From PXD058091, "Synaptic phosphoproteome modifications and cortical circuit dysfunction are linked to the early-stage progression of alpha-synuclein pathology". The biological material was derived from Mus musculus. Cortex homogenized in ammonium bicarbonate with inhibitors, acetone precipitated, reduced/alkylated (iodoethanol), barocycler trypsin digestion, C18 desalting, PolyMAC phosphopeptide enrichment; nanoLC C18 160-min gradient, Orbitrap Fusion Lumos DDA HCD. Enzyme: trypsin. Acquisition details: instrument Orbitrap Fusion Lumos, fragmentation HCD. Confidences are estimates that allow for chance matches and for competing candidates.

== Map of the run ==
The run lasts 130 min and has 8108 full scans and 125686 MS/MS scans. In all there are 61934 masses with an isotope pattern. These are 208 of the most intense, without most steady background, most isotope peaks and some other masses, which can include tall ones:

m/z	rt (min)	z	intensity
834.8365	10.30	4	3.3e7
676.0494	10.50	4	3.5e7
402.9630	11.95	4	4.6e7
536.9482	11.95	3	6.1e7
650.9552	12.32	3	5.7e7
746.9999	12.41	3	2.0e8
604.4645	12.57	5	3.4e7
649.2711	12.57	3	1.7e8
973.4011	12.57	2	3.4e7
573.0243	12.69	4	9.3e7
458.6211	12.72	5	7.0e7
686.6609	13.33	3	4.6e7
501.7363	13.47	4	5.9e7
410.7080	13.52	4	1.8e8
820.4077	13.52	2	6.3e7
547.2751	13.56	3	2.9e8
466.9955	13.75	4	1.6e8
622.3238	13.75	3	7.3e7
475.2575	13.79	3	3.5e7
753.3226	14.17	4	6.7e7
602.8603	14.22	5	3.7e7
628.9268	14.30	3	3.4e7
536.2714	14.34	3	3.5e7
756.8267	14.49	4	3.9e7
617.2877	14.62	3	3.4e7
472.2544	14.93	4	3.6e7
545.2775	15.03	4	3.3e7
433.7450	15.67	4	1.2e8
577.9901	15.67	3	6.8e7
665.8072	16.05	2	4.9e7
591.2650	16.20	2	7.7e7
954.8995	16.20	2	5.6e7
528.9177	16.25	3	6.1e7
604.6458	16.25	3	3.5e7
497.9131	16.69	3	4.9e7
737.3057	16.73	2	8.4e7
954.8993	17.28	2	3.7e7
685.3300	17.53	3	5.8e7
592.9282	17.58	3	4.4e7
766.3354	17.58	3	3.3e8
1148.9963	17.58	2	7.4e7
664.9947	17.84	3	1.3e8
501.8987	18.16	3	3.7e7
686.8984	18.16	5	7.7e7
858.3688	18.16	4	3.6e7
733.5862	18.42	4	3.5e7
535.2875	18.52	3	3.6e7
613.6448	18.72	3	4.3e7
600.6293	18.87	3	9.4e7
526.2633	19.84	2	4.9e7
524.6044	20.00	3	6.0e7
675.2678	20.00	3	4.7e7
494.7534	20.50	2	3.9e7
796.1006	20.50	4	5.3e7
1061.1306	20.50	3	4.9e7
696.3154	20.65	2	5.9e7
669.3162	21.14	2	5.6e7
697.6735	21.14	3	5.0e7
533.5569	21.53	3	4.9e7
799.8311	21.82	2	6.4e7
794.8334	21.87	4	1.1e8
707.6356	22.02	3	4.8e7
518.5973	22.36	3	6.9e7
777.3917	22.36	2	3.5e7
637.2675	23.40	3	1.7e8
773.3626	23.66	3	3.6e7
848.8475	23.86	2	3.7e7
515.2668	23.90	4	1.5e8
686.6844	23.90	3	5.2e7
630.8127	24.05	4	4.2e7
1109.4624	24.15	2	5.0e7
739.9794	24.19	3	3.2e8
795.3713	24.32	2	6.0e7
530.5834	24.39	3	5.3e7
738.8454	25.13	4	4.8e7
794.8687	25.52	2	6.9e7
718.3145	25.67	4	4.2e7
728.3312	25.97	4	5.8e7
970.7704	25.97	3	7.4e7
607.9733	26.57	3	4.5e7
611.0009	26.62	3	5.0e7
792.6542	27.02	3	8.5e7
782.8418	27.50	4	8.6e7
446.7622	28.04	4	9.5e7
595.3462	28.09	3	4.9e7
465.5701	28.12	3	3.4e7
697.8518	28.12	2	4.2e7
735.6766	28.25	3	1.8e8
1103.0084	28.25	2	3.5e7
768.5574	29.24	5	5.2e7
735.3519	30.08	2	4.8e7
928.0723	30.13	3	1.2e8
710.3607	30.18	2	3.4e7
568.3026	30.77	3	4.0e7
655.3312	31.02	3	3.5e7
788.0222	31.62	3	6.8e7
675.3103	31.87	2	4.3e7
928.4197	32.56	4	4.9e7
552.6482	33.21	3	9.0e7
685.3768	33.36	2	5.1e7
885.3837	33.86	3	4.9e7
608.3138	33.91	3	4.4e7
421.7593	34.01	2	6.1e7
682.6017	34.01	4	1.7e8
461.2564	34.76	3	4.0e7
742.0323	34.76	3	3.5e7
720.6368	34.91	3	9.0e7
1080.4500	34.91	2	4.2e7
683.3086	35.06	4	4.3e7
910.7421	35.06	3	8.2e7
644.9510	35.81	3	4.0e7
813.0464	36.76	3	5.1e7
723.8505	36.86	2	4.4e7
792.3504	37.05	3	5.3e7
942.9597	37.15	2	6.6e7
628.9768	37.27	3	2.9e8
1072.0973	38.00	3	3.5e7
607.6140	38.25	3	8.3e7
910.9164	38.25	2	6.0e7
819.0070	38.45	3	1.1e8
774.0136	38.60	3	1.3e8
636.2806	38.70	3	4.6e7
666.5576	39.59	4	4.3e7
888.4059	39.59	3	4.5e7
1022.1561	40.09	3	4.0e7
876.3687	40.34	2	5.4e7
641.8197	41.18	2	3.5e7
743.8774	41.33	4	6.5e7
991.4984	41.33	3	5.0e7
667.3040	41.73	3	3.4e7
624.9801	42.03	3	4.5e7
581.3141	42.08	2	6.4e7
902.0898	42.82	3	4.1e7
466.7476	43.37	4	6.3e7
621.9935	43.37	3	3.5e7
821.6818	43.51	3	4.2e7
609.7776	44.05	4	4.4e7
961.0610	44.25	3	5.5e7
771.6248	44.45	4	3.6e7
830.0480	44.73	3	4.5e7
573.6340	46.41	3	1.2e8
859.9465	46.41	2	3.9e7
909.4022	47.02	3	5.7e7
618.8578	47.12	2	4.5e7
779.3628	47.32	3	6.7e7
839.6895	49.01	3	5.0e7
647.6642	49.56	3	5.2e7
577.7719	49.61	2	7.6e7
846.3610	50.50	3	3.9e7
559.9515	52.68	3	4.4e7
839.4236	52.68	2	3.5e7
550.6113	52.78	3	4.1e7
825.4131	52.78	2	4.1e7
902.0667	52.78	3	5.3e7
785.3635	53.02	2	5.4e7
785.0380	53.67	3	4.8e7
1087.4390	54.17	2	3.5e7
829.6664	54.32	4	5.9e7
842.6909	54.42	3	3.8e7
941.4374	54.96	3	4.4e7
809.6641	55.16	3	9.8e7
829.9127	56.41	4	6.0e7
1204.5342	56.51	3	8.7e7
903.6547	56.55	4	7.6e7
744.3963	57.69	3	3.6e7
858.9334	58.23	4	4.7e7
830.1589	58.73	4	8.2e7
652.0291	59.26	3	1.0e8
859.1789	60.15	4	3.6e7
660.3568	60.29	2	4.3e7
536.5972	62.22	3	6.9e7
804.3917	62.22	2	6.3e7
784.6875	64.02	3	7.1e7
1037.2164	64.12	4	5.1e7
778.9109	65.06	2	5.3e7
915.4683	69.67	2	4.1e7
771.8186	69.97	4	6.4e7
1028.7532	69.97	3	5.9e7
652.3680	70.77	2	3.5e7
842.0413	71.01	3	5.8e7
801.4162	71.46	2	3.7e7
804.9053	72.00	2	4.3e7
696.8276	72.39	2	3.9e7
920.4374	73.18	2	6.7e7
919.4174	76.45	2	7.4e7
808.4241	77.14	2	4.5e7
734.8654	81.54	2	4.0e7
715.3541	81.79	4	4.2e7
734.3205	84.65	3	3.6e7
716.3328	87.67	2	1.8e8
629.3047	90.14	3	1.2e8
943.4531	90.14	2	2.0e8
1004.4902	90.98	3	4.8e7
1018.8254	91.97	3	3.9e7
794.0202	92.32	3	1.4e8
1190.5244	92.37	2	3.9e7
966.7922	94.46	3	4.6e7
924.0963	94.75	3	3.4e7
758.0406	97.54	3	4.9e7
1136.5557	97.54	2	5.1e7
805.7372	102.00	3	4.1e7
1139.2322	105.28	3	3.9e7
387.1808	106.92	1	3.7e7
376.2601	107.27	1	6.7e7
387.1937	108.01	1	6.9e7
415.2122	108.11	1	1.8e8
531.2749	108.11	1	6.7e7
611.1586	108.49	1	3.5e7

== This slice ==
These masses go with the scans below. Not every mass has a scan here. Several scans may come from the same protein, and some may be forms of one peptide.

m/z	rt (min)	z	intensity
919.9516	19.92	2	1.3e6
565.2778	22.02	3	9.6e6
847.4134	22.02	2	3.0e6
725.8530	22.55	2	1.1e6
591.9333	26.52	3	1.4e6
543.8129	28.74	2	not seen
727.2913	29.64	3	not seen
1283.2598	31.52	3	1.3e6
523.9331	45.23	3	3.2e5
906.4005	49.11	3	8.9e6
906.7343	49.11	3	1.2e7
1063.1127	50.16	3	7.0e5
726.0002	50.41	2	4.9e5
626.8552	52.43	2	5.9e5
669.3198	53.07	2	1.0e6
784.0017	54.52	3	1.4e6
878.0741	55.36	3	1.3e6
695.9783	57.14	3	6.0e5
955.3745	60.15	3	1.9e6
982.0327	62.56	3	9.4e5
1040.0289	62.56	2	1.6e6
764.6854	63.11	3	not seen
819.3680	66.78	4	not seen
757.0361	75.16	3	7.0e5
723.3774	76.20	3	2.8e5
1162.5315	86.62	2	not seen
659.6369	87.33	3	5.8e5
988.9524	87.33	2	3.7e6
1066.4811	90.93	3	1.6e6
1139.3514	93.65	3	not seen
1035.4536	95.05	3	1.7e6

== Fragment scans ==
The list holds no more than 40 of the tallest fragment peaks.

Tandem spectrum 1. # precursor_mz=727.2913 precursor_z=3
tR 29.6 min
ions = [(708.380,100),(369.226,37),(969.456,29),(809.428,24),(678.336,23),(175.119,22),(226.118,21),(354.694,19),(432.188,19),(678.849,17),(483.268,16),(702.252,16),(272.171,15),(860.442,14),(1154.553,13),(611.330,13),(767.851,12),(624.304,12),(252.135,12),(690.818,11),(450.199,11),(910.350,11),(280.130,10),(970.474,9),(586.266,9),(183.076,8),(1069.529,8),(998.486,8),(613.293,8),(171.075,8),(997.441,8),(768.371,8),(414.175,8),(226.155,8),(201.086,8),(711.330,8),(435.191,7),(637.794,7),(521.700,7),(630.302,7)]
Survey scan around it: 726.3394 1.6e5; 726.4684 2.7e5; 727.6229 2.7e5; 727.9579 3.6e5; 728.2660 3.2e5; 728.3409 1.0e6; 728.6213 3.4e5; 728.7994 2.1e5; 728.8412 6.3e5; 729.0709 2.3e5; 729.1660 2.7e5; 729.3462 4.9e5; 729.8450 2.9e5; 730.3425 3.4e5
Top hit: [+42.0106]-AS[+79.9663]PTS[+79.9663]PGPEGGAC[+57.0215]TPQNPPR
Confidence: 75%
Close rivals: [+42.0106]-ASPT[+79.9663]S[+79.9663]PGPEGGAC[+57.0215]TPQNPPR [15%]; [+42.0106]-AS[+79.9663]PT[+79.9663]SPGPEGGAC[+57.0215]TPQNPPR [10%]
From: Isoform 2 of Ankyrin-2 (Ank2, Q8C8R3-2)
Ion assignments (top candidate):
| m/z | ion |
|---|---|
| 708.38 | y6+ |
| 369.23 | y3+ |
| 969.46 | y8+ |
| 809.43 | y7+ |
| 175.12 | y1+ |
| 226.12 | int. PQ |
| 354.69 | y6++ |
| 483.27 | y4+ |
| 702.25 | b7-H3PO4+ |
| 272.17 | y2+ |
| 1154.55 | y11+ |
| 611.33 | y5+ |
| 767.85 | y15++ |
| 252.14 | int. PGP |
| 690.82 | y13++ |
| 280.13 | b3-H3PO4+ |
| 183.08 | b2-H3PO4+ |

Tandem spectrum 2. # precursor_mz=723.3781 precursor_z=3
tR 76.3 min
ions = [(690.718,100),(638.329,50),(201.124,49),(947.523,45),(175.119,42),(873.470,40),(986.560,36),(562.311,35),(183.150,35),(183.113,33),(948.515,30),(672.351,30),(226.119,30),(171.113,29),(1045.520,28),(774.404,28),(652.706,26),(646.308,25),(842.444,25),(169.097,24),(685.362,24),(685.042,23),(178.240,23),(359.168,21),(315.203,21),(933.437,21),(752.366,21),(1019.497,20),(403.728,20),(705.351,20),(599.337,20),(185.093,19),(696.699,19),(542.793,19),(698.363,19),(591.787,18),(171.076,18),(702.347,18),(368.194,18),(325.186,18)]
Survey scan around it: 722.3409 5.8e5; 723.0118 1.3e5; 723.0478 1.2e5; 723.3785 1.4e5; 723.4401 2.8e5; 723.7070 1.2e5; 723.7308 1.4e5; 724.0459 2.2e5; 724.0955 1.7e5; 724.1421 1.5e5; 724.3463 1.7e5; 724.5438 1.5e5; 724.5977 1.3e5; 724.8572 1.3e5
Top hit: DSRPLS[+79.9663]PVLHLVKDESPAK
Confidence: 98%
From: SEC24 homolog B, COPII coat complex component (Sec24b, Q80ZX0)
Ion assignments:
| m/z | ion |
|---|---|
| 690.72 | parent-H3PO4+++ |
| 638.33 | b6-H3PO4+ |
| 201.12 | y2-NH3+ |
| 947.52 | b9-H3PO4+ |
| 873.47 | y8+ |
| 986.56 | y9+ |
| 562.31 | y10++ |
| 1045.52 | b9+ |
| 774.40 | y7+ |
| 646.31 | y6+ |
| 169.10 | int. PA |
| 359.17 | b3+ |
| 315.20 | y3+ |
| 599.34 | b11-H3PO4++ |
| 185.09 | int. SP |
| 542.79 | b10-H3PO4++ |
| 591.79 | b10++ |
| 368.19 | b7-H3PO4++ |

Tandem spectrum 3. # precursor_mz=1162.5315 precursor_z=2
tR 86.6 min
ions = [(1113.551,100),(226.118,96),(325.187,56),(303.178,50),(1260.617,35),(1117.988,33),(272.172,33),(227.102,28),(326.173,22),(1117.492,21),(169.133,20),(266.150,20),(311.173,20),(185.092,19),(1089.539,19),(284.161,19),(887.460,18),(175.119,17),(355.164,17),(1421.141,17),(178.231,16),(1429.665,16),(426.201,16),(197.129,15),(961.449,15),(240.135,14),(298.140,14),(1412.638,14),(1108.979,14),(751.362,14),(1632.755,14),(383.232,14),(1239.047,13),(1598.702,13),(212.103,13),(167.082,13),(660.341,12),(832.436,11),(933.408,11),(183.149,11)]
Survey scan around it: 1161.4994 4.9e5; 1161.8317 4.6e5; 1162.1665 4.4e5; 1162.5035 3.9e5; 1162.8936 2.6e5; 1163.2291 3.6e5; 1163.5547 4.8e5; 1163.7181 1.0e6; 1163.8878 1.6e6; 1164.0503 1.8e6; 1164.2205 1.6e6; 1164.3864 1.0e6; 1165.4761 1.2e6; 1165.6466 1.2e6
Top hit: not identified

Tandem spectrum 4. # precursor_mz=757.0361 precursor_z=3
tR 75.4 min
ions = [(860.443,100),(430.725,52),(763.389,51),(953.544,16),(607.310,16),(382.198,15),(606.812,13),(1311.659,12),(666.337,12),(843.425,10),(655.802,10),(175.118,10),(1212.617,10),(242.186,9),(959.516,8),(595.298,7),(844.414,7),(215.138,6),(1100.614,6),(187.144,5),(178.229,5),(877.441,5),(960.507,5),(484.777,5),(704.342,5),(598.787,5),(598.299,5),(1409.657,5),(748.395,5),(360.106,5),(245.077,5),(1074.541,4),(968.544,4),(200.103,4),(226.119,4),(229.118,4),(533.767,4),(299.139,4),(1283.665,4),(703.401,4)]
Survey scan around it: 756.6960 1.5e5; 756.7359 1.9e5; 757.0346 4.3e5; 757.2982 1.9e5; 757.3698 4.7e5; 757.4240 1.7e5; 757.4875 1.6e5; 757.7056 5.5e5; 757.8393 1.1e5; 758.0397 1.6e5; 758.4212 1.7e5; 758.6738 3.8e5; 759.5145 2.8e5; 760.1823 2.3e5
Top hit: KLS[+79.9663]TKEALDEDVPPASFWR
Confidence: 60%
Close rivals: KLST[+79.9663]KEALDEDVPPASFWR [40%]
From: ATP-dependent translocase ABCB1 (Abcb1a, P21447)
Ion assignments (top candidate):
| m/z | ion |
|---|---|
| 860.44 | y7+ |
| 430.73 | y7++ |
| 763.39 | y6+ |
| 607.31 | b11-H3PO4++ isotope |
| 382.20 | y6++ |
| 606.81 | b11-H3PO4++ |
| 666.34 | y5+ |
| 843.43 | y7-NH3+ |
| 655.80 | b11++ |
| 175.12 | y1+ |
| 1212.62 | b11-H3PO4+ |
| 242.19 | b2+ |
| 959.52 | y8+ |
| 595.30 | y4+ |
| 484.78 | b9-H3PO4++ |
| 1409.66 | b12+ |
| 360.11 | int. DED |
| 245.08 | int. DE |
| 1074.54 | y9+ |
| 968.54 | b9-H3PO4+ |
| 229.12 | int. LD |
| 533.77 | b9++ |

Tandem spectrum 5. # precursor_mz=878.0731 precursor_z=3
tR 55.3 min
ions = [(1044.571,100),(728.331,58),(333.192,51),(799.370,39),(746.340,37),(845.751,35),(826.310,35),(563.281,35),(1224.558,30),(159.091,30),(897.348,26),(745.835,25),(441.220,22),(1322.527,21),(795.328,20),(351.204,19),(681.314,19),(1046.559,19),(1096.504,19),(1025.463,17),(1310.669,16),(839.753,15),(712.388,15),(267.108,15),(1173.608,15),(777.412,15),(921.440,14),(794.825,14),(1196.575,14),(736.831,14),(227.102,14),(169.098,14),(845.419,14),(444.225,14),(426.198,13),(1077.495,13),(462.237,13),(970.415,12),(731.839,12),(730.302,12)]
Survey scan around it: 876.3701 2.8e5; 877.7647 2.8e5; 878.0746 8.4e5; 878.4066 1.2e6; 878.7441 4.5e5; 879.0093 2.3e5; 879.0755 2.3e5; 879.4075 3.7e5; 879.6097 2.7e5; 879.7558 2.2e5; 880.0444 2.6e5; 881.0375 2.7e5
Top hit: RQSS[+79.9663]TADAPEAQHEPGITITEWK
Confidence: 50%
Close rivals: RQS[+79.9663]STADAPEAQHEPGITITEWK [35%]; RQSST[+79.9663]ADAPEAQHEPGITITEWK [15%]
From: Phosphorylase b kinase regulatory subunit beta (Phkb, Q7TSH2)
Ion assignments (top candidate):
| m/z | ion |
|---|---|
| 1044.57 | y9+ |
| 728.33 | b7-H3PO4+ |
| 333.19 | y2+ |
| 799.37 | b8-H3PO4+ |
| 746.34 | b14-H3PO4++ isotope |
| 845.75 | parent-H3PO4+++ isotope |
| 826.31 | b7+ |
| 563.28 | y4+ |
| 1224.56 | b12-H3PO4+ |
| 159.09 | immonium W |
| 897.35 | b8+ |
| 745.84 | b14-H3PO4++ |
| 441.22 | b4-H3PO4+ |
| 1322.53 | b12+ |
| 795.33 | b14++ isotope |
| 681.31 | b13-H3PO4++ |
| 1096.50 | b11-H3PO4+ |
| 1025.46 | b10-H3PO4+ |
| 1310.67 | y11+ |
| 267.11 | int. HE |
| 1173.61 | y10+ |
| 777.41 | y6+ |
| 794.83 | b14++ |
| 227.10 | int. PE |
| 169.10 | int. AP |
| 845.42 | parent-H3PO4+++ |
| 444.23 | y3-H2O+ |
| 426.20 | int. PEAQ |
| 1077.50 | b20-NH3++ |
| 462.24 | y3+ |
| 970.42 | b18-NH3++ |
| 730.30 | b13++ |

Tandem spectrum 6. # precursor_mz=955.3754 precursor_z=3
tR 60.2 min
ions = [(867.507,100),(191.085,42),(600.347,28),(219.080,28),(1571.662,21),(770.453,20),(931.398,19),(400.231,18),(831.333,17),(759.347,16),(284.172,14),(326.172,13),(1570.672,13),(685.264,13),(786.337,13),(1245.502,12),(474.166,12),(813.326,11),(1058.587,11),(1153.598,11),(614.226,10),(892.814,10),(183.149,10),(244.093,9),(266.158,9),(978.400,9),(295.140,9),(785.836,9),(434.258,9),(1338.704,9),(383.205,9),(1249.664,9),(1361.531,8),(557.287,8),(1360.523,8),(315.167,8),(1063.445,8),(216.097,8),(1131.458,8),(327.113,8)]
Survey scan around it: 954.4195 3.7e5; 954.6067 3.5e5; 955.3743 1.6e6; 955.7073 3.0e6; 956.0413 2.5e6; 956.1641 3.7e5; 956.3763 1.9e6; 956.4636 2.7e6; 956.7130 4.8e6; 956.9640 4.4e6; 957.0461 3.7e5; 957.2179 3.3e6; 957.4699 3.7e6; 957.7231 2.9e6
Top hit: SMFPSC[+57.0215]EGTAQPLDNS[+79.9663]MGDSDC[+57.0215]LHK
Confidence: 90%
From: Cannabinoid receptor 1 (Cnr1, P47746)
Ion assignments:
| m/z | ion |
|---|---|
| 191.09 | a2+ |
| 219.08 | b2+ |
| 1571.66 | y14-H3PO4+ isotope |
| 931.40 | y8+ |
| 759.35 | y6+ |
| 284.17 | y2+ |
| 326.17 | int. PLD |
| 1570.67 | y14-H3PO4+ |
| 786.34 | y14-H3PO4++ isotope |
| 1245.50 | y11-H3PO4+ |
| 474.17 | int. PSC[+57.0215]E |
| 785.84 | y14-H3PO4++ |
| 1361.53 | y12-H3PO4+ isotope |
| 557.29 | y4+ |
| 1360.52 | y12-H3PO4+ |
| 1131.46 | y10-H3PO4+ |

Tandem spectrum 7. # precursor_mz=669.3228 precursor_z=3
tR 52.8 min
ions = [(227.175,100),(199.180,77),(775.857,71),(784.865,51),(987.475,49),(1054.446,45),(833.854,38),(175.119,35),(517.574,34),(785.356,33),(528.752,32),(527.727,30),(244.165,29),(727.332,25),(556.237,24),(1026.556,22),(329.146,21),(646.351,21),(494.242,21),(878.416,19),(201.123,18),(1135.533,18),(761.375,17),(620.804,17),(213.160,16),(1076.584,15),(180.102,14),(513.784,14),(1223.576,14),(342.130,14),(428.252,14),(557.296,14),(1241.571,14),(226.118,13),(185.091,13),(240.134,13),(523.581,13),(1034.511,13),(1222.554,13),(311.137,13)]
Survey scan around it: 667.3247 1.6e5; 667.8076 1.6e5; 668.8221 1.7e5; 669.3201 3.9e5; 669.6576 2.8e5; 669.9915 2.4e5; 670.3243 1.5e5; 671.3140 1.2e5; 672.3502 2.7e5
Top hit: LLLPGSSPSS[+79.9663]PEDEVKDR
Confidence: 85%
From: Protein furry homolog (Fry, E9Q8I9)
Ion assignments:
| m/z | ion |
|---|---|
| 227.18 | b2+ |
| 199.18 | a2+ |
| 784.87 | y15-H3PO4++ |
| 987.48 | y8+ |
| 833.85 | y15++ |
| 175.12 | y1+ |
| 528.75 | y9-H3PO4++ |
| 556.24 | y15+++ |
| 329.15 | int. PGSS |
| 646.35 | y5+ |
| 494.24 | y8++ |
| 761.38 | y6+ |
| 342.13 | int. PED |
| 185.09 | int. SP |

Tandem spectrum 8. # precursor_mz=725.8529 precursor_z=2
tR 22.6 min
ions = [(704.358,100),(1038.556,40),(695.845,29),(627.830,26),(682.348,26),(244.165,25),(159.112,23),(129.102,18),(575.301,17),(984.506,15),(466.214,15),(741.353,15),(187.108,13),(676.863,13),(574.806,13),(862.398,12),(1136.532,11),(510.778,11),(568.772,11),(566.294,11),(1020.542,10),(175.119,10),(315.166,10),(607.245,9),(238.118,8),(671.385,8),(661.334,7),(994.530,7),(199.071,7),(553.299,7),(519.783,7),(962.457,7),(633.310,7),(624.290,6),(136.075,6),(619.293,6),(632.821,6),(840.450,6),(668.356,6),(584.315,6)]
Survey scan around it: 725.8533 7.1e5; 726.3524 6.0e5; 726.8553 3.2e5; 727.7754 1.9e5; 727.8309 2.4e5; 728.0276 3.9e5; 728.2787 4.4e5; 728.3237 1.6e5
Top hit: SVQPTS[+79.9663]EERIPK
Confidence: 80%
Close rivals: SVQPT[+79.9663]SEERIPK [10%]
From: Isoform 3 of Septin-9 (Septin9, Q80UG5-3) (or a close relative)
Ion assignments (top candidate):
| m/z | ion |
|---|---|
| 1038.56 | y9-H3PO4+ |
| 244.17 | y2+ |
| 159.11 | a2+ |
| 129.10 | y1-H2O+ |
| 187.11 | b2+ |
| 676.86 | parent-H3PO4++ |
| 1136.53 | y9+ |
| 568.77 | y9++ |
| 315.17 | b3+ |
| 519.78 | y9-H3PO4++ |
| 624.29 | y10-NH3++ |
| 840.45 | y7-H3PO4+ |

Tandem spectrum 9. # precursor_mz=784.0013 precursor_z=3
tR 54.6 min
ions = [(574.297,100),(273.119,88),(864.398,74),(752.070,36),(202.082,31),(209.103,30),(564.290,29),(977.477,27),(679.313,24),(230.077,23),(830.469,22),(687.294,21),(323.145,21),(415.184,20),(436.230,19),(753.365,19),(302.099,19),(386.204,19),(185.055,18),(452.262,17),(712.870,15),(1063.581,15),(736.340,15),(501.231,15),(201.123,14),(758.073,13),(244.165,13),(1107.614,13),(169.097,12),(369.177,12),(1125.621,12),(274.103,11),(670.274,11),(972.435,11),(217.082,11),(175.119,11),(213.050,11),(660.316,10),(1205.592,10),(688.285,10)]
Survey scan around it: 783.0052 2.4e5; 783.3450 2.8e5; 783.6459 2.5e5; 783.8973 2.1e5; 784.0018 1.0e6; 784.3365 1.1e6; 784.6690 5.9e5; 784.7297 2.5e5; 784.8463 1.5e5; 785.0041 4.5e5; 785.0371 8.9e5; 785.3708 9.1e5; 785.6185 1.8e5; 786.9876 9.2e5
Top hit: AHNLQDGQLSDTGDLGEDIAS[+79.9663]N
Confidence: 90%
Close rivals: AHNLQDGQLS[+79.9663]DTGDLGEDIASN [5%]
From: Kinesin-like protein KIF21A (Kif21a, Q9QXL2)
Ion assignments (top candidate):
| m/z | ion |
|---|---|
| 273.12 | y3-H3PO4+ |
| 864.40 | b8+ |
| 202.08 | y2-H3PO4+ |
| 209.10 | b2+ |
| 564.29 | b5+ |
| 977.48 | b9+ |
| 679.31 | b6+ |
| 687.29 | y7-H3PO4+ |
| 323.15 | b3+ |
| 415.18 | int. DLGE |
| 436.23 | b4+ |
| 302.10 | int. GED |
| 386.20 | y4-H3PO4+ |
| 736.34 | b7+ |
| 501.23 | y5-H3PO4+ |
| 201.12 | int. LS |
| 274.10 | int. DTG |
| 972.44 | y10-H3PO4+ |
| 217.08 | int. DT |

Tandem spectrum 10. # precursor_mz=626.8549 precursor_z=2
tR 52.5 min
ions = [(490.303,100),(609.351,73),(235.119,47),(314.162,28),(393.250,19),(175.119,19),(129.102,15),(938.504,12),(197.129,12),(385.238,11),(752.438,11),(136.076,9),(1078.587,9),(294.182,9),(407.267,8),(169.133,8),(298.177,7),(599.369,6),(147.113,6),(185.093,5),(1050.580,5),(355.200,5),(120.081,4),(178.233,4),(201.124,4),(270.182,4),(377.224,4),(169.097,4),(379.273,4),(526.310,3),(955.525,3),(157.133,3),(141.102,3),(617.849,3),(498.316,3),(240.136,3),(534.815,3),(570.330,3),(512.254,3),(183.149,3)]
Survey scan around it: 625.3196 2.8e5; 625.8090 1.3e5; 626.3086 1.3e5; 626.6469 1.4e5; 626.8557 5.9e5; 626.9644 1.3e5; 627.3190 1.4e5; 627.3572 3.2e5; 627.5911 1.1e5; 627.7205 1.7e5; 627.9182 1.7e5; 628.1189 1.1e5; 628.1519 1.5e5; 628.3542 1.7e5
Top hit: [+42.0106]-AALGEPVRLER
Confidence: 90%
From: Protein lin-7 homolog C (Lin7c, O88952)
Ion assignments:
| m/z | ion |
|---|---|
| 175.12 | y1+ |
| 938.50 | y8-NH3+ |
| 385.24 | y6++ |
| 752.44 | y6-NH3+ |
| 1078.59 | b10+ |
| 298.18 | b3+ |
| 185.09 | b2+ |
| 355.20 | b4+ |
| 270.18 | a3+ |
| 955.53 | y8+ |
| 617.85 | parent-H2O++ |
| 534.82 | y9++ |
| 570.33 | y10++ |

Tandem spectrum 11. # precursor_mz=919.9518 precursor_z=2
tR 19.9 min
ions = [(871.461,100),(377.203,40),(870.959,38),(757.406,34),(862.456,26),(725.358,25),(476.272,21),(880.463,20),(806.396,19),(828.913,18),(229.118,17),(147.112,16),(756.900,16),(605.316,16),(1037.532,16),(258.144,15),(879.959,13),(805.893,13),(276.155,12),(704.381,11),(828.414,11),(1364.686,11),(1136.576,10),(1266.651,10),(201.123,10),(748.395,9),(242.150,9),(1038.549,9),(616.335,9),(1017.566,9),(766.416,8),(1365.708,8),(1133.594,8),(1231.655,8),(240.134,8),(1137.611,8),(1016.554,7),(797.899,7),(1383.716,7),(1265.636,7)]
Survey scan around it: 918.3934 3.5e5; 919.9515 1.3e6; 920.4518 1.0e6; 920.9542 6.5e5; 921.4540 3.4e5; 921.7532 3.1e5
Top hit: LDSPSRS[+79.9663]PSKVEVTEK
Confidence: 80%
Close rivals: LDSPS[+79.9663]RSPSKVEVTEK [10%]; LDS[+79.9663]PSRSPSKVEVTEK [5%]
From: Phospholipid transfer protein C2CD2L (C2cd2l, Q80X80)
Ion assignments (top candidate):
| m/z | ion |
|---|---|
| 377.20 | y3+ |
| 870.96 | parent-H3PO4++ |
| 725.36 | b7-H3PO4+ |
| 476.27 | y4+ |
| 806.40 | y14++ isotope |
| 229.12 | b2+ |
| 147.11 | y1+ |
| 756.90 | y14-H3PO4++ |
| 605.32 | y5+ |
| 1037.53 | b10-H3PO4+ |
| 258.14 | y2-H2O+ |
| 805.89 | y14++ |
| 276.16 | y2+ |
| 704.38 | y6+ |
| 201.12 | a2+ |
| 1017.57 | y9+ isotope |
| 1016.55 | y9+ |
| 797.90 | b15-H3PO4++ |
| 1265.64 | b12-H3PO4+ |

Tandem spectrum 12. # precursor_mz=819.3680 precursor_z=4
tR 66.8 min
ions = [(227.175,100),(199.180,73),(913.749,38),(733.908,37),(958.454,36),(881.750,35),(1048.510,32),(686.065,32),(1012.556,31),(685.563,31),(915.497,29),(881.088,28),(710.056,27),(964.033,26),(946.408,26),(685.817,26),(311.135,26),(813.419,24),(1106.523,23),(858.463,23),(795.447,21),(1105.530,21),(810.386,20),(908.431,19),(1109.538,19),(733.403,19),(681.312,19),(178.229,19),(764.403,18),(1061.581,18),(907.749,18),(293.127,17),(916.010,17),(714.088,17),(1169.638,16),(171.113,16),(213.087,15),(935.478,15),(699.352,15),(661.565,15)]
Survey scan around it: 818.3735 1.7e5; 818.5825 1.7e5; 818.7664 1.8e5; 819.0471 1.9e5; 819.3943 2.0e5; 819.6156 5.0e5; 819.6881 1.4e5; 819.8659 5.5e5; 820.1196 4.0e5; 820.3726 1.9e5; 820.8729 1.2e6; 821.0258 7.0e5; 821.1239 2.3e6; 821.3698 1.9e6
Top hit: none found

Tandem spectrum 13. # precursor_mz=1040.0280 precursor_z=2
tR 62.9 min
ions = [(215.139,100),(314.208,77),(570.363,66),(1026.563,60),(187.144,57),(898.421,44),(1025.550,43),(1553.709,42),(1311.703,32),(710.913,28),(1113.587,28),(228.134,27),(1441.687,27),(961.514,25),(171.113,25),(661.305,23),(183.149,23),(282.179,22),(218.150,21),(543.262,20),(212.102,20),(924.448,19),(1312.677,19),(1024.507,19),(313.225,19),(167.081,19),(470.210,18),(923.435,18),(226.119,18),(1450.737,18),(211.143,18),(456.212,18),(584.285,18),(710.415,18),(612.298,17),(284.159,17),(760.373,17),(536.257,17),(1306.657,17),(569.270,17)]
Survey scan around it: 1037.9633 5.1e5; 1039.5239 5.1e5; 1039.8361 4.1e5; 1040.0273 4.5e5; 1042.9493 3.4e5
Top hit: TLVLSSS[+79.9663]PTSPTQEPLAAAK isolated at M+1
Confidence: 35%
Close rivals: TLVLSSSPTS[+79.9663]PTQEPLAAAK isolated at M+1 [25%]; TLVLSS[+79.9663]SPTSPTQEPLAAAK isolated at M+1 [5%]; TLVLS[+79.9663]SSPTSPTQEPLAAAK isolated at M+1 [5%]
From: Rab-3A-interacting protein (Rab3ip, Q68EF0), if the peptide is right
Ion assignments (top candidate):
| m/z | ion |
|---|---|
| 215.14 | b2+ |
| 314.21 | b3+ |
| 570.36 | y6+ |
| 187.14 | a2+ |
| 282.18 | int. PLA |
| 218.15 | y2+ |
| 456.21 | int. PTQE |
| 612.30 | int. PTSPTQ |

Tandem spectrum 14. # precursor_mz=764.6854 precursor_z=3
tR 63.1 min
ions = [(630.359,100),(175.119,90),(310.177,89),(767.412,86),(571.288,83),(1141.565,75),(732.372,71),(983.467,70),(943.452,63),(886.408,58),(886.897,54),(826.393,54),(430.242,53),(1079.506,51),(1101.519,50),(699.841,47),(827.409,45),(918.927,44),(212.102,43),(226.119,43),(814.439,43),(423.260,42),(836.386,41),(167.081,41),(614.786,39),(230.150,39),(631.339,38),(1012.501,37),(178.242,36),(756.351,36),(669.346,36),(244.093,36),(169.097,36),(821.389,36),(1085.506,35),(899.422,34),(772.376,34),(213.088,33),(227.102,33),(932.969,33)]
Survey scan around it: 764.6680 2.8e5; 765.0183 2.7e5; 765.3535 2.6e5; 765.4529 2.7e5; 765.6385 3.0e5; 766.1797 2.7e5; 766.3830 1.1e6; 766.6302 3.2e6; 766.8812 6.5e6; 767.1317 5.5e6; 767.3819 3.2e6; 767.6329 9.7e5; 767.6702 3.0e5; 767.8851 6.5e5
Top hit: none found

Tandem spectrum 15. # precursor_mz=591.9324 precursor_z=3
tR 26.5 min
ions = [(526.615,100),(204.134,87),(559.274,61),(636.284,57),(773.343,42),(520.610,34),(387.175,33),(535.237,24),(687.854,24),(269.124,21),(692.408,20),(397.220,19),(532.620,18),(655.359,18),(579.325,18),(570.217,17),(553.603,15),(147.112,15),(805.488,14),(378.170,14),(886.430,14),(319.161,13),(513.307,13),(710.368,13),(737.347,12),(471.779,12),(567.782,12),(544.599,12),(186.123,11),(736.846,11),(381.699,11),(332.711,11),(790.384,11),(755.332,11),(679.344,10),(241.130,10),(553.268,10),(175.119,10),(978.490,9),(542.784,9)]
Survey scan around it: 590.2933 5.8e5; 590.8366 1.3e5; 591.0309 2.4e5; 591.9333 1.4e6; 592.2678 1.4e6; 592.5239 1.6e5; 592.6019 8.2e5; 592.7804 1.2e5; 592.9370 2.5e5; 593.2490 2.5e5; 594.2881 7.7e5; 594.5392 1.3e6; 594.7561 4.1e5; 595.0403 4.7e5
Top hit: GT[+79.9663]QKS[+79.9663]IIIHTSEDGK
Confidence: 99%
From: Cannabinoid receptor 1 (Cnr1, P47746)
Ion assignments:
| m/z | ion |
|---|---|
| 204.13 | y2+ |
| 559.27 | parent-H3PO4+++ |
| 636.28 | y6+ |
| 773.34 | y7+ |
| 387.18 | y7++ |
| 535.24 | y5+ |
| 269.12 | b3-H3PO4+ |
| 397.22 | b4-H3PO4+ |
| 655.36 | y12-H3PO4++ |
| 147.11 | y1+ |
| 378.17 | y7-H2O++ |
| 886.43 | y8+ |
| 319.16 | y3+ |
| 737.35 | b13-H3PO4++ isotope |
| 186.12 | y2-H2O+ |
| 736.85 | b13-H3PO4++ |
| 790.38 | b7-H3PO4+ |
| 755.33 | y7-H2O+ |

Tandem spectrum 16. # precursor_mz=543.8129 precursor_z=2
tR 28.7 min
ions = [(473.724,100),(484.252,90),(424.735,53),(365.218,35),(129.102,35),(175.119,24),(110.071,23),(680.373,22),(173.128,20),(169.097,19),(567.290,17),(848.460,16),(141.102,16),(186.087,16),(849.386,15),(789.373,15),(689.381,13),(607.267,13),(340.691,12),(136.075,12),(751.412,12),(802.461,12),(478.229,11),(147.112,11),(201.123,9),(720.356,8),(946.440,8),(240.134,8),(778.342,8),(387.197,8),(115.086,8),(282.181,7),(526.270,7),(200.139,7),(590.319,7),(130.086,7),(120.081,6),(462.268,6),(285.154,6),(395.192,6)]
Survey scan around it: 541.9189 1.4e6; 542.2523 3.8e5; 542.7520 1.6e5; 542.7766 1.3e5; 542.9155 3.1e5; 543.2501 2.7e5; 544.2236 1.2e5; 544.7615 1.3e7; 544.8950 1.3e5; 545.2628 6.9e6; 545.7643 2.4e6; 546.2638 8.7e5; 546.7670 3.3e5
Top hit: ANVIVVDTQK
Confidence: 90%
From: Long-chain-fatty-acid--CoA ligase ACSBG1 (Acsbg1, Q99PU5)
Ion assignments:
| m/z | ion |
|---|---|
| 129.10 | y1-H2O+ |
| 186.09 | b2+ |
| 689.38 | y6+ |
| 802.46 | y7+ |
| 147.11 | y1+ |
| 590.32 | y5+ |
| 130.09 | y1-NH3+ |
| 285.15 | b3+ |

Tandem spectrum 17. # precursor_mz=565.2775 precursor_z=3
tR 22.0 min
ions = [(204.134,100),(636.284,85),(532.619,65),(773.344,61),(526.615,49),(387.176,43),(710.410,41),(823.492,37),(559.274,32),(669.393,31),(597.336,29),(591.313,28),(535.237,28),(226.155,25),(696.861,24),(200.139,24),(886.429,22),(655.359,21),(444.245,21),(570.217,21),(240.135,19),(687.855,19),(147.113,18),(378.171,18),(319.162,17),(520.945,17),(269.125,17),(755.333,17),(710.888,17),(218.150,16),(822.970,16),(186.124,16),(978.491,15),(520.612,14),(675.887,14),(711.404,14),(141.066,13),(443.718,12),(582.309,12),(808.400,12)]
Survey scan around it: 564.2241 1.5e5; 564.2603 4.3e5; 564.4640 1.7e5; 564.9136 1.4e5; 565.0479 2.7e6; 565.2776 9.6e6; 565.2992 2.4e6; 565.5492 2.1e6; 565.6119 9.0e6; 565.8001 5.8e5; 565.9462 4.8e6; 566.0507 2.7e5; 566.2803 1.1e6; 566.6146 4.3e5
Compared with scan 15, the neutral mass is about 79.96 Da lighter. Recurring here: scan 15's y1+, y2+, y3+, y5+, y6+, y7+, y7++ and y8+.
Top hit: GTQKS[+79.9663]IIIHTSEDGK
Confidence: 98%
From: Cannabinoid receptor 1 (Cnr1, P47746)
Ion assignments:
| m/z | ion |
|---|---|
| 204.13 | y2+ |
| 636.28 | y6+ |
| 532.62 | parent-H3PO4+++ |
| 773.34 | y7+ |
| 387.18 | y7++ |
| 559.27 | parent-H2O+++ |
| 597.34 | b6-H3PO4+ |
| 591.31 | y11-H3PO4++ |
| 535.24 | y5+ |
| 696.86 | b13-H3PO4++ |
| 886.43 | y8+ |
| 655.36 | y12-H3PO4++ |
| 147.11 | y1+ |
| 378.17 | y7-H2O++ |
| 319.16 | y3+ |
| 269.13 | b3-H2O+ |
| 755.33 | y7-H2O+ |
| 186.12 | y2-H2O+ |
| 141.07 | b2-H2O+ |
| 443.72 | y8++ |
| 808.40 | b7+ |

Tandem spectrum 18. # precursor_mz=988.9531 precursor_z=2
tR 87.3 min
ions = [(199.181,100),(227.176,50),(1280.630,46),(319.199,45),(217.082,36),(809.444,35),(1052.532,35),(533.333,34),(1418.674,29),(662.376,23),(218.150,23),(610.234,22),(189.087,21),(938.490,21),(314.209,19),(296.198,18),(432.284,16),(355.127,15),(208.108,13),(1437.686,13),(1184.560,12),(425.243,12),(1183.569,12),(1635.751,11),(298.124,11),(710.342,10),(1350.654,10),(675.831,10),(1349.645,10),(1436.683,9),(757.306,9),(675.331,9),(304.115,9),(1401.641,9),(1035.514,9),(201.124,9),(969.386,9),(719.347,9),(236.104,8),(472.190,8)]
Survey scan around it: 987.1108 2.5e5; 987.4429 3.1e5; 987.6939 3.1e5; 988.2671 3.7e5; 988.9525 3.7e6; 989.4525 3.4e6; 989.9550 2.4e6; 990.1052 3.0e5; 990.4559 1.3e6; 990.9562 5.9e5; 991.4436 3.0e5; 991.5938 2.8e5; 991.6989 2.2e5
Top hit: LISESS[+79.9663]PMNEFETLTAK
Confidence: 98%
From: Kinesin-like protein KIF21A (Kif21a, Q9QXL2)
Ion assignments:
| m/z | ion |
|---|---|
| 199.18 | a2+ |
| 227.18 | b2+ |
| 1280.63 | y11+ |
| 319.20 | y3+ |
| 217.08 | int. SE |
| 809.44 | y7+ |
| 1052.53 | y9+ |
| 533.33 | y5+ |
| 662.38 | y6+ |
| 218.15 | y2+ |
| 189.09 | int. SE-CO |
| 938.49 | y8+ |
| 314.21 | b3+ |
| 296.20 | b3-H2O+ |
| 432.28 | y4+ |
| 1437.69 | y13-H3PO4+ isotope |
| 425.24 | b4-H2O+ |
| 1183.57 | y10+ |
| 1350.65 | y12-H3PO4+ isotope |
| 675.83 | y12-H3PO4++ isotope |
| 1349.65 | y12-H3PO4+ |
| 1436.68 | y13-H3PO4+ |
| 675.33 | y12-H3PO4++ |
| 304.12 | int. SES |
| 1035.51 | y9-NH3+ |
| 201.12 | y2-NH3+ |
| 472.19 | int. PMNE |

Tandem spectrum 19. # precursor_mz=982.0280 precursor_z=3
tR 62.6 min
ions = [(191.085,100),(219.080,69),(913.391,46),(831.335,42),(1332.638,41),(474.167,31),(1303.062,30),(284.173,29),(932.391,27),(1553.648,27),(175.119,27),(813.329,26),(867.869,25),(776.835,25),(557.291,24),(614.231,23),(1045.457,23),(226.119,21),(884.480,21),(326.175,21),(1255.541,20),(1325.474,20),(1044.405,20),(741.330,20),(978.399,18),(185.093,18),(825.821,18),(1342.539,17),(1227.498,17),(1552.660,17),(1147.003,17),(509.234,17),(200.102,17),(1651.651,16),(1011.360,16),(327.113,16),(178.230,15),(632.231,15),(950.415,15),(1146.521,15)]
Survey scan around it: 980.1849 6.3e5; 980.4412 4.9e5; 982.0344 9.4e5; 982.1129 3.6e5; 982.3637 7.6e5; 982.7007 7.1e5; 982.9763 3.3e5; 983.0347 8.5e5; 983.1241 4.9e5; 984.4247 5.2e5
Against scan 6, the neutral mass is about 79.96 Da heavier. Shared peaks include scan 6's b2+, y2+ and y4+. Shifted by that mass: scan 6's y8+ to 1011.36.
Top hit: SMFPSC[+57.0215]EGTAQPLDNS[+79.9663]MGDS[+79.9663]DC[+57.0215]LHK
Confidence: 85%
From: Cannabinoid receptor 1 (Cnr1, P47746)
Ion assignments:
| m/z | ion |
|---|---|
| 191.09 | a2+ |
| 219.08 | b2+ |
| 913.39 | y8-H3PO4+ |
| 474.17 | int. PSC[+57.0215]E |
| 284.17 | y2+ |
| 557.29 | y4+ |
| 1325.47 | y11-H3PO4+ |
| 1044.41 | y9-H3PO4+ |
| 741.33 | y6-H3PO4+ |
| 825.82 | y14-H3PO4++ |
| 1011.36 | y8+ |
| 632.23 | int. PSC[+57.0215]EGT |

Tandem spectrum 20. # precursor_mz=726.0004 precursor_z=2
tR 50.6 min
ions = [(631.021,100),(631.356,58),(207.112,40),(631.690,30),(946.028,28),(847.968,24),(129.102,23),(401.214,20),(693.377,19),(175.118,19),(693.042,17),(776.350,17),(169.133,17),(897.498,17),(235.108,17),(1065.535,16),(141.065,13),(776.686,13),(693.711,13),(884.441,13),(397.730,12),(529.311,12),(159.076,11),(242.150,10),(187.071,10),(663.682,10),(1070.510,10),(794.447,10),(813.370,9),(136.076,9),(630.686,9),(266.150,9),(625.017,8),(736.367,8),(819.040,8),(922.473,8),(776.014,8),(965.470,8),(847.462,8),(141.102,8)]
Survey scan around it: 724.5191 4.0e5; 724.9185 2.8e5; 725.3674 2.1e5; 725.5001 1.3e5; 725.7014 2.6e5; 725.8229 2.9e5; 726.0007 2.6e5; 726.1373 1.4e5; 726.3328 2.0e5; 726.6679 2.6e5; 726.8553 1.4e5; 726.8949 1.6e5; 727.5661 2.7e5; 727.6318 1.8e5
Top hit: not identified

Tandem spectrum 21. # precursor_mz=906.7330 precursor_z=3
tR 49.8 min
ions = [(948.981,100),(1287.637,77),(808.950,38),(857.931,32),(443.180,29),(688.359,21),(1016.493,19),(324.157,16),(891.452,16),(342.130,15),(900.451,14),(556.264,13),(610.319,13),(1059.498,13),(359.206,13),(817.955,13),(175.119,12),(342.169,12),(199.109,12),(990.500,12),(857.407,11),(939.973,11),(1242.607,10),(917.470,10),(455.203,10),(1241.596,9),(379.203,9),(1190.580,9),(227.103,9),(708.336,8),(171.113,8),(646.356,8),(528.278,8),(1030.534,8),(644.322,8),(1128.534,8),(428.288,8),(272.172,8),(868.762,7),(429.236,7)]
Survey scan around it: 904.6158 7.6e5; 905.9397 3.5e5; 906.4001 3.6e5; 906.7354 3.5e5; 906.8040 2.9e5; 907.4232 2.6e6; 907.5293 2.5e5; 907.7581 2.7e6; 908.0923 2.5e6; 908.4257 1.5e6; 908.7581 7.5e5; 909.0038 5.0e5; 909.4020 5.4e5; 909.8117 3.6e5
Top hit: S[+79.9663]DISERPSVDDVESETGSTGALETR isolated at M+1
Confidence: 25%
Close rivals: SDIS[+79.9663]ERPSVDDVESETGSTGALETR isolated at M+1 [10%]; SDISERPSVDDVES[+79.9663]ETGSTGALETR isolated at M+1 [10%]; SDISERPSVDDVESET[+79.9663]GSTGALETR isolated at M+1 [5%]
From: Phospholipid transfer protein C2CD2L (C2cd2l, Q80X80), if the peptide is right
Ion assignments (top candidate):
| m/z | ion |
|---|---|
| 891.45 | y9+ |
| 175.12 | y1+ |
| 1190.58 | y12-H2O+ |
| 646.36 | y6+ |

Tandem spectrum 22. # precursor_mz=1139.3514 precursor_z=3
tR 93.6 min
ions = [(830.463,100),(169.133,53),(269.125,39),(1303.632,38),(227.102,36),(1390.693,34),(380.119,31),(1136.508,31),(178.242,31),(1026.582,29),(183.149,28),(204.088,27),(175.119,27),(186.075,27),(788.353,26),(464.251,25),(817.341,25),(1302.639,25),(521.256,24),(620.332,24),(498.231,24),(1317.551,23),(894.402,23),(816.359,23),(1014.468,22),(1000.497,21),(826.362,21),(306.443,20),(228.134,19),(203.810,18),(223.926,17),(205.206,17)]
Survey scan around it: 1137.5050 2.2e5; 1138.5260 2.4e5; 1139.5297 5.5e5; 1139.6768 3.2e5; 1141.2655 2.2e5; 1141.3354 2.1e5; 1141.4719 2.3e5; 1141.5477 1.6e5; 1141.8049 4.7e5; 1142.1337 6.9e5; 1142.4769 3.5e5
Top hit: unassigned

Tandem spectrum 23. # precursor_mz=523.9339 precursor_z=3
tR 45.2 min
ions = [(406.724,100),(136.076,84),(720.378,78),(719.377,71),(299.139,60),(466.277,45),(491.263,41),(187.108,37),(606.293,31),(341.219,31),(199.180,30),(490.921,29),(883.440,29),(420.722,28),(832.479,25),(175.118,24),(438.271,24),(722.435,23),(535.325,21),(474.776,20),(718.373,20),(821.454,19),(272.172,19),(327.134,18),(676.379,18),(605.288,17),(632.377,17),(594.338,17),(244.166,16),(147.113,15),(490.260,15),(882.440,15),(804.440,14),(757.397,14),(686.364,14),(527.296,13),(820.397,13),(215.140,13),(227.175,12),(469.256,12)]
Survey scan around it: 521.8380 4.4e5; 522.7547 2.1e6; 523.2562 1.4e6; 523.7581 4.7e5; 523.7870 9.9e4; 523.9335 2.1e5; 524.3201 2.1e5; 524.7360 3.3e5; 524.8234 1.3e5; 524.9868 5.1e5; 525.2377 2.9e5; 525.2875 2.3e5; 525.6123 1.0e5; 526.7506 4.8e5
Top hit: GRLEAFS[+79.9663]PPPPPPK
Confidence: 99%
From: Inactive tyrosine-protein kinase PRAG1 (Prag1, Q571I4)
Ion assignments:
| m/z | ion |
|---|---|
| 341.22 | y3+ |
| 420.72 | b8-H3PO4++ |
| 438.27 | y4+ |
| 535.33 | y5+ |
| 632.38 | y6+ |
| 244.17 | y2+ |
| 147.11 | y1+ |
| 527.30 | b5+ |

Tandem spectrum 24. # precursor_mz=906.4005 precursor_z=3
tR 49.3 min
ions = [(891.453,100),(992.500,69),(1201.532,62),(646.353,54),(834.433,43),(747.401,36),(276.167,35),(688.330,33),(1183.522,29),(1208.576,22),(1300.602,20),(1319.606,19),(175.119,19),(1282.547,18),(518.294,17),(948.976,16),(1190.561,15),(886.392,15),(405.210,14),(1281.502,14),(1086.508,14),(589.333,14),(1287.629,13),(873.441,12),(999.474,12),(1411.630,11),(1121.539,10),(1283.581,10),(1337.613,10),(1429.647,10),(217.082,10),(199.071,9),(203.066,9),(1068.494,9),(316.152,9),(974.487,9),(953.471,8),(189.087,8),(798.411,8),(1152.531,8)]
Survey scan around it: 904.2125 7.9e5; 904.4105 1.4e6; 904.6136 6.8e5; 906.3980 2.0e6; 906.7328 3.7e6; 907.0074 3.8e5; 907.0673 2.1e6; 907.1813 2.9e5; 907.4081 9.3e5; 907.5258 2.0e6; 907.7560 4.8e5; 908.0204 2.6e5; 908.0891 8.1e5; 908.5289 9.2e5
Top hit: SDISERPS[+79.9663]VDDVESETGSTGALETR
Confidence: 80%
Close rivals: SDISERPSVDDVES[+79.9663]ETGSTGALETR [15%]
From: Phospholipid transfer protein C2CD2L (C2cd2l, Q80X80)
Ion assignments (top candidate):
| m/z | ion |
|---|---|
| 891.45 | y9+ |
| 992.50 | y10+ |
| 1201.53 | y22++ |
| 646.35 | y6+ |
| 834.43 | y8+ |
| 747.40 | y7+ |
| 276.17 | y2+ |
| 688.33 | b6+ |
| 1183.52 | b11-H3PO4+ |
| 1208.58 | y12+ |
| 1319.61 | y13-H2O+ |
| 175.12 | y1+ |
| 518.29 | y4+ |
| 1190.56 | y12-H2O+ |
| 405.21 | y3+ |
| 1281.50 | b11+ |
| 589.33 | y5+ |
| 873.44 | y9-H2O+ |
| 1411.63 | b13-H3PO4+ |
| 1121.54 | y11+ |
| 1337.61 | y13+ |
| 217.08 | int. SE |
| 199.07 | int. SE-H2O |
| 203.07 | b2+ |
| 1068.49 | b10-H3PO4+ |
| 316.15 | b3+ |
| 974.49 | y10-H2O+ |
| 953.47 | b9-H3PO4+ |
| 189.09 | int. ST |
| 1152.53 | y22-H3PO4++ |

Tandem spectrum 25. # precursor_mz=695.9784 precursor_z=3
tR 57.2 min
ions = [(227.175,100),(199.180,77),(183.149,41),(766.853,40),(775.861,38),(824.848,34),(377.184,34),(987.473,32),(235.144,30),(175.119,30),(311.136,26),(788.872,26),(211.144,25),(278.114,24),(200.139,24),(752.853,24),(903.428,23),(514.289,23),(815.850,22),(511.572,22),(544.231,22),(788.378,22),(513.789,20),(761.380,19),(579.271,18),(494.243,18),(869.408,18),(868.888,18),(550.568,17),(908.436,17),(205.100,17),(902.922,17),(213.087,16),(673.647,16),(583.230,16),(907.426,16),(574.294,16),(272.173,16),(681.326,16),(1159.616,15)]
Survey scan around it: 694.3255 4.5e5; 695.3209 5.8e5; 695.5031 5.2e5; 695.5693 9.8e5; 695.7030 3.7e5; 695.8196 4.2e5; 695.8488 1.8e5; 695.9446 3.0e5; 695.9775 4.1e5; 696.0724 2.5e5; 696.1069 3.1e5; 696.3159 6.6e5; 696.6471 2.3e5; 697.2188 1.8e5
Top hit: LLLPGSS[+79.9663]PSS[+79.9663]PEDEVKDR
Confidence: 35%
Close rivals: LLLPGS[+79.9663]S[+79.9663]PSSPEDEVKDR [20%]; LLLPGSS[+79.9663]PS[+79.9663]SPEDEVKDR [10%]; LLLPGS[+79.9663]SPSS[+79.9663]PEDEVKDR [10%]
From: Protein furry homolog (Fry, E9Q8I9), if the peptide is right
Ion assignments (top candidate):
| m/z | ion |
|---|---|
| 227.18 | b2+ |
| 199.18 | a2+ |
| 824.85 | y15-H3PO4++ |
| 987.47 | y8+ |
| 175.12 | y1+ |
| 761.38 | y6+ |
| 494.24 | y8++ |

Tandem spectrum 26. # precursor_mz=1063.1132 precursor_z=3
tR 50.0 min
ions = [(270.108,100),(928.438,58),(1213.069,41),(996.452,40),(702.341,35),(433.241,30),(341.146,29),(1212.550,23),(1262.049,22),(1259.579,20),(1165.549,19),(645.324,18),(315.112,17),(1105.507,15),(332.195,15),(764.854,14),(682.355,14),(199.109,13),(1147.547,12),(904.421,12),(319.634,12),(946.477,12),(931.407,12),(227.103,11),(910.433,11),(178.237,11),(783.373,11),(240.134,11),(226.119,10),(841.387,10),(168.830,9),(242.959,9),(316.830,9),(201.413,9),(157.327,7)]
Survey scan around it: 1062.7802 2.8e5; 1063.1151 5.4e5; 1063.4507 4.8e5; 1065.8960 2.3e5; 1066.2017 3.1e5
Top hit: EPAPGDPGC[+57.0215]GPEELRPPS[+79.9663]PAS[+79.9663]PEGPDTGQK isolated at M+1
Confidence: 60%
From: Oxidation resistance protein 1 (Oxr1, E9Q0A7), if the peptide is right
Ion assignments:
| m/z | ion |
|---|---|
| 270.11 | int. PGD |
| 928.44 | y9+ |
| 702.34 | y7+ |
| 433.24 | y4+ |
| 341.15 | int. APGD |
| 1165.55 | y12-H3PO4+ |
| 645.32 | y6+ |
| 315.11 | int. PGC[+57.0215] |
| 332.20 | y3+ |
| 199.11 | a2+ |
| 227.10 | b2+ |
| 910.43 | y9-H2O+ |
| 226.12 | int. APG |

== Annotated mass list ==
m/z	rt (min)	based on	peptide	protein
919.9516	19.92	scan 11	LDSPSRS[+79.9663]PSKVEVTEK (site uncertain)	C2cd2l
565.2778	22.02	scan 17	GTQKS[+79.9663]IIIHTSEDGK	Cnr1
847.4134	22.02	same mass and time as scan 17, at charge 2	GTQKS[+79.9663]IIIHTSEDGK	Cnr1
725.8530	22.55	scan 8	SVQPTS[+79.9663]EERIPK (site uncertain)	Septin9 (or a close relative)
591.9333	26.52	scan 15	GT[+79.9663]QKS[+79.9663]IIIHTSEDGK	Cnr1
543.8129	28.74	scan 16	ANVIVVDTQK	Acsbg1
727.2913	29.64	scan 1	[+42.0106]-AS[+79.9663]PTS[+79.9663]PGPEGGAC[+57.0215]TPQNPPR (site uncertain)	Ank2
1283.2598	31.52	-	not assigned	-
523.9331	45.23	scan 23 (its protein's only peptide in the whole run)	GRLEAFS[+79.9663]PPPPPPK	Prag1 (rests on one peptide)
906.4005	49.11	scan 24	SDISERPS[+79.9663]VDDVESETGSTGALETR (site uncertain)	C2cd2l
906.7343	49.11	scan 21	S[+79.9663]DISERPSVDDVESETGSTGALETR isolated at M+1 (only a guess)	C2cd2l, if the peptide is right
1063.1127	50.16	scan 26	EPAPGDPGC[+57.0215]GPEELRPPS[+79.9663]PAS[+79.9663]PEGPDTGQK isolated at M+1 (uncertain)	Oxr1, if the peptide is right
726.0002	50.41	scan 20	not assigned	-
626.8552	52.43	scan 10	[+42.0106]-AALGEPVRLER	Lin7c
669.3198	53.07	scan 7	LLLPGSSPSS[+79.9663]PEDEVKDR	Fry
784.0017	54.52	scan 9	AHNLQDGQLSDTGDLGEDIAS[+79.9663]N (site uncertain)	Kif21a
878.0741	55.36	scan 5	RQSS[+79.9663]TADAPEAQHEPGITITEWK (site uncertain)	Phkb
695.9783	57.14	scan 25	LLLPGSS[+79.9663]PSS[+79.9663]PEDEVKDR (only a guess)	Fry, if the peptide is right
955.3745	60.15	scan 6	SMFPSC[+57.0215]EGTAQPLDNS[+79.9663]MGDSDC[+57.0215]LHK	Cnr1
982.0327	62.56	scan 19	SMFPSC[+57.0215]EGTAQPLDNS[+79.9663]MGDS[+79.9663]DC[+57.0215]LHK	Cnr1
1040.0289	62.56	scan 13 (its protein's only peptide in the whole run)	TLVLSSS[+79.9663]PTSPTQEPLAAAK isolated at M+1 (only a guess)	Rab3ip, if the peptide is right (rests on one peptide)
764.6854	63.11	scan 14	not assigned	-
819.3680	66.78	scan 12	not assigned	-
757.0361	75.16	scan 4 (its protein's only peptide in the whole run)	KLS[+79.9663]TKEALDEDVPPASFWR (site uncertain)	Abcb1a (rests on one peptide)
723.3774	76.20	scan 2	DSRPLS[+79.9663]PVLHLVKDESPAK	Sec24b
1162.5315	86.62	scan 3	not assigned	-
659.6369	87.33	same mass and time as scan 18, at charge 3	LISESS[+79.9663]PMNEFETLTAK	Kif21a
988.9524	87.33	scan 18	LISESS[+79.9663]PMNEFETLTAK	Kif21a
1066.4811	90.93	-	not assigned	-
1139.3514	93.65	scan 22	not assigned	-
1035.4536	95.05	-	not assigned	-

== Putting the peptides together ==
- Scans 6, 15, 17 and 19: 2 peptides of Cannabinoid receptor 1 (Cnr1, P47746). These scans cover residues 313-327 and 411-435 of its 473 residues.
- Scans 9 and 18: 2 peptides of Kinesin-like protein KIF21A (Kif21a, Q9QXL2). These scans cover residues 253-269 and 1651-1672 of its 1672 residues.
- Scans 11 and 24: 2 peptides of Phospholipid transfer protein C2CD2L (C2cd2l, Q80X80). These scans cover residues 462-477 and 606-630 of its 706 residues. Scan 21 may belong here too.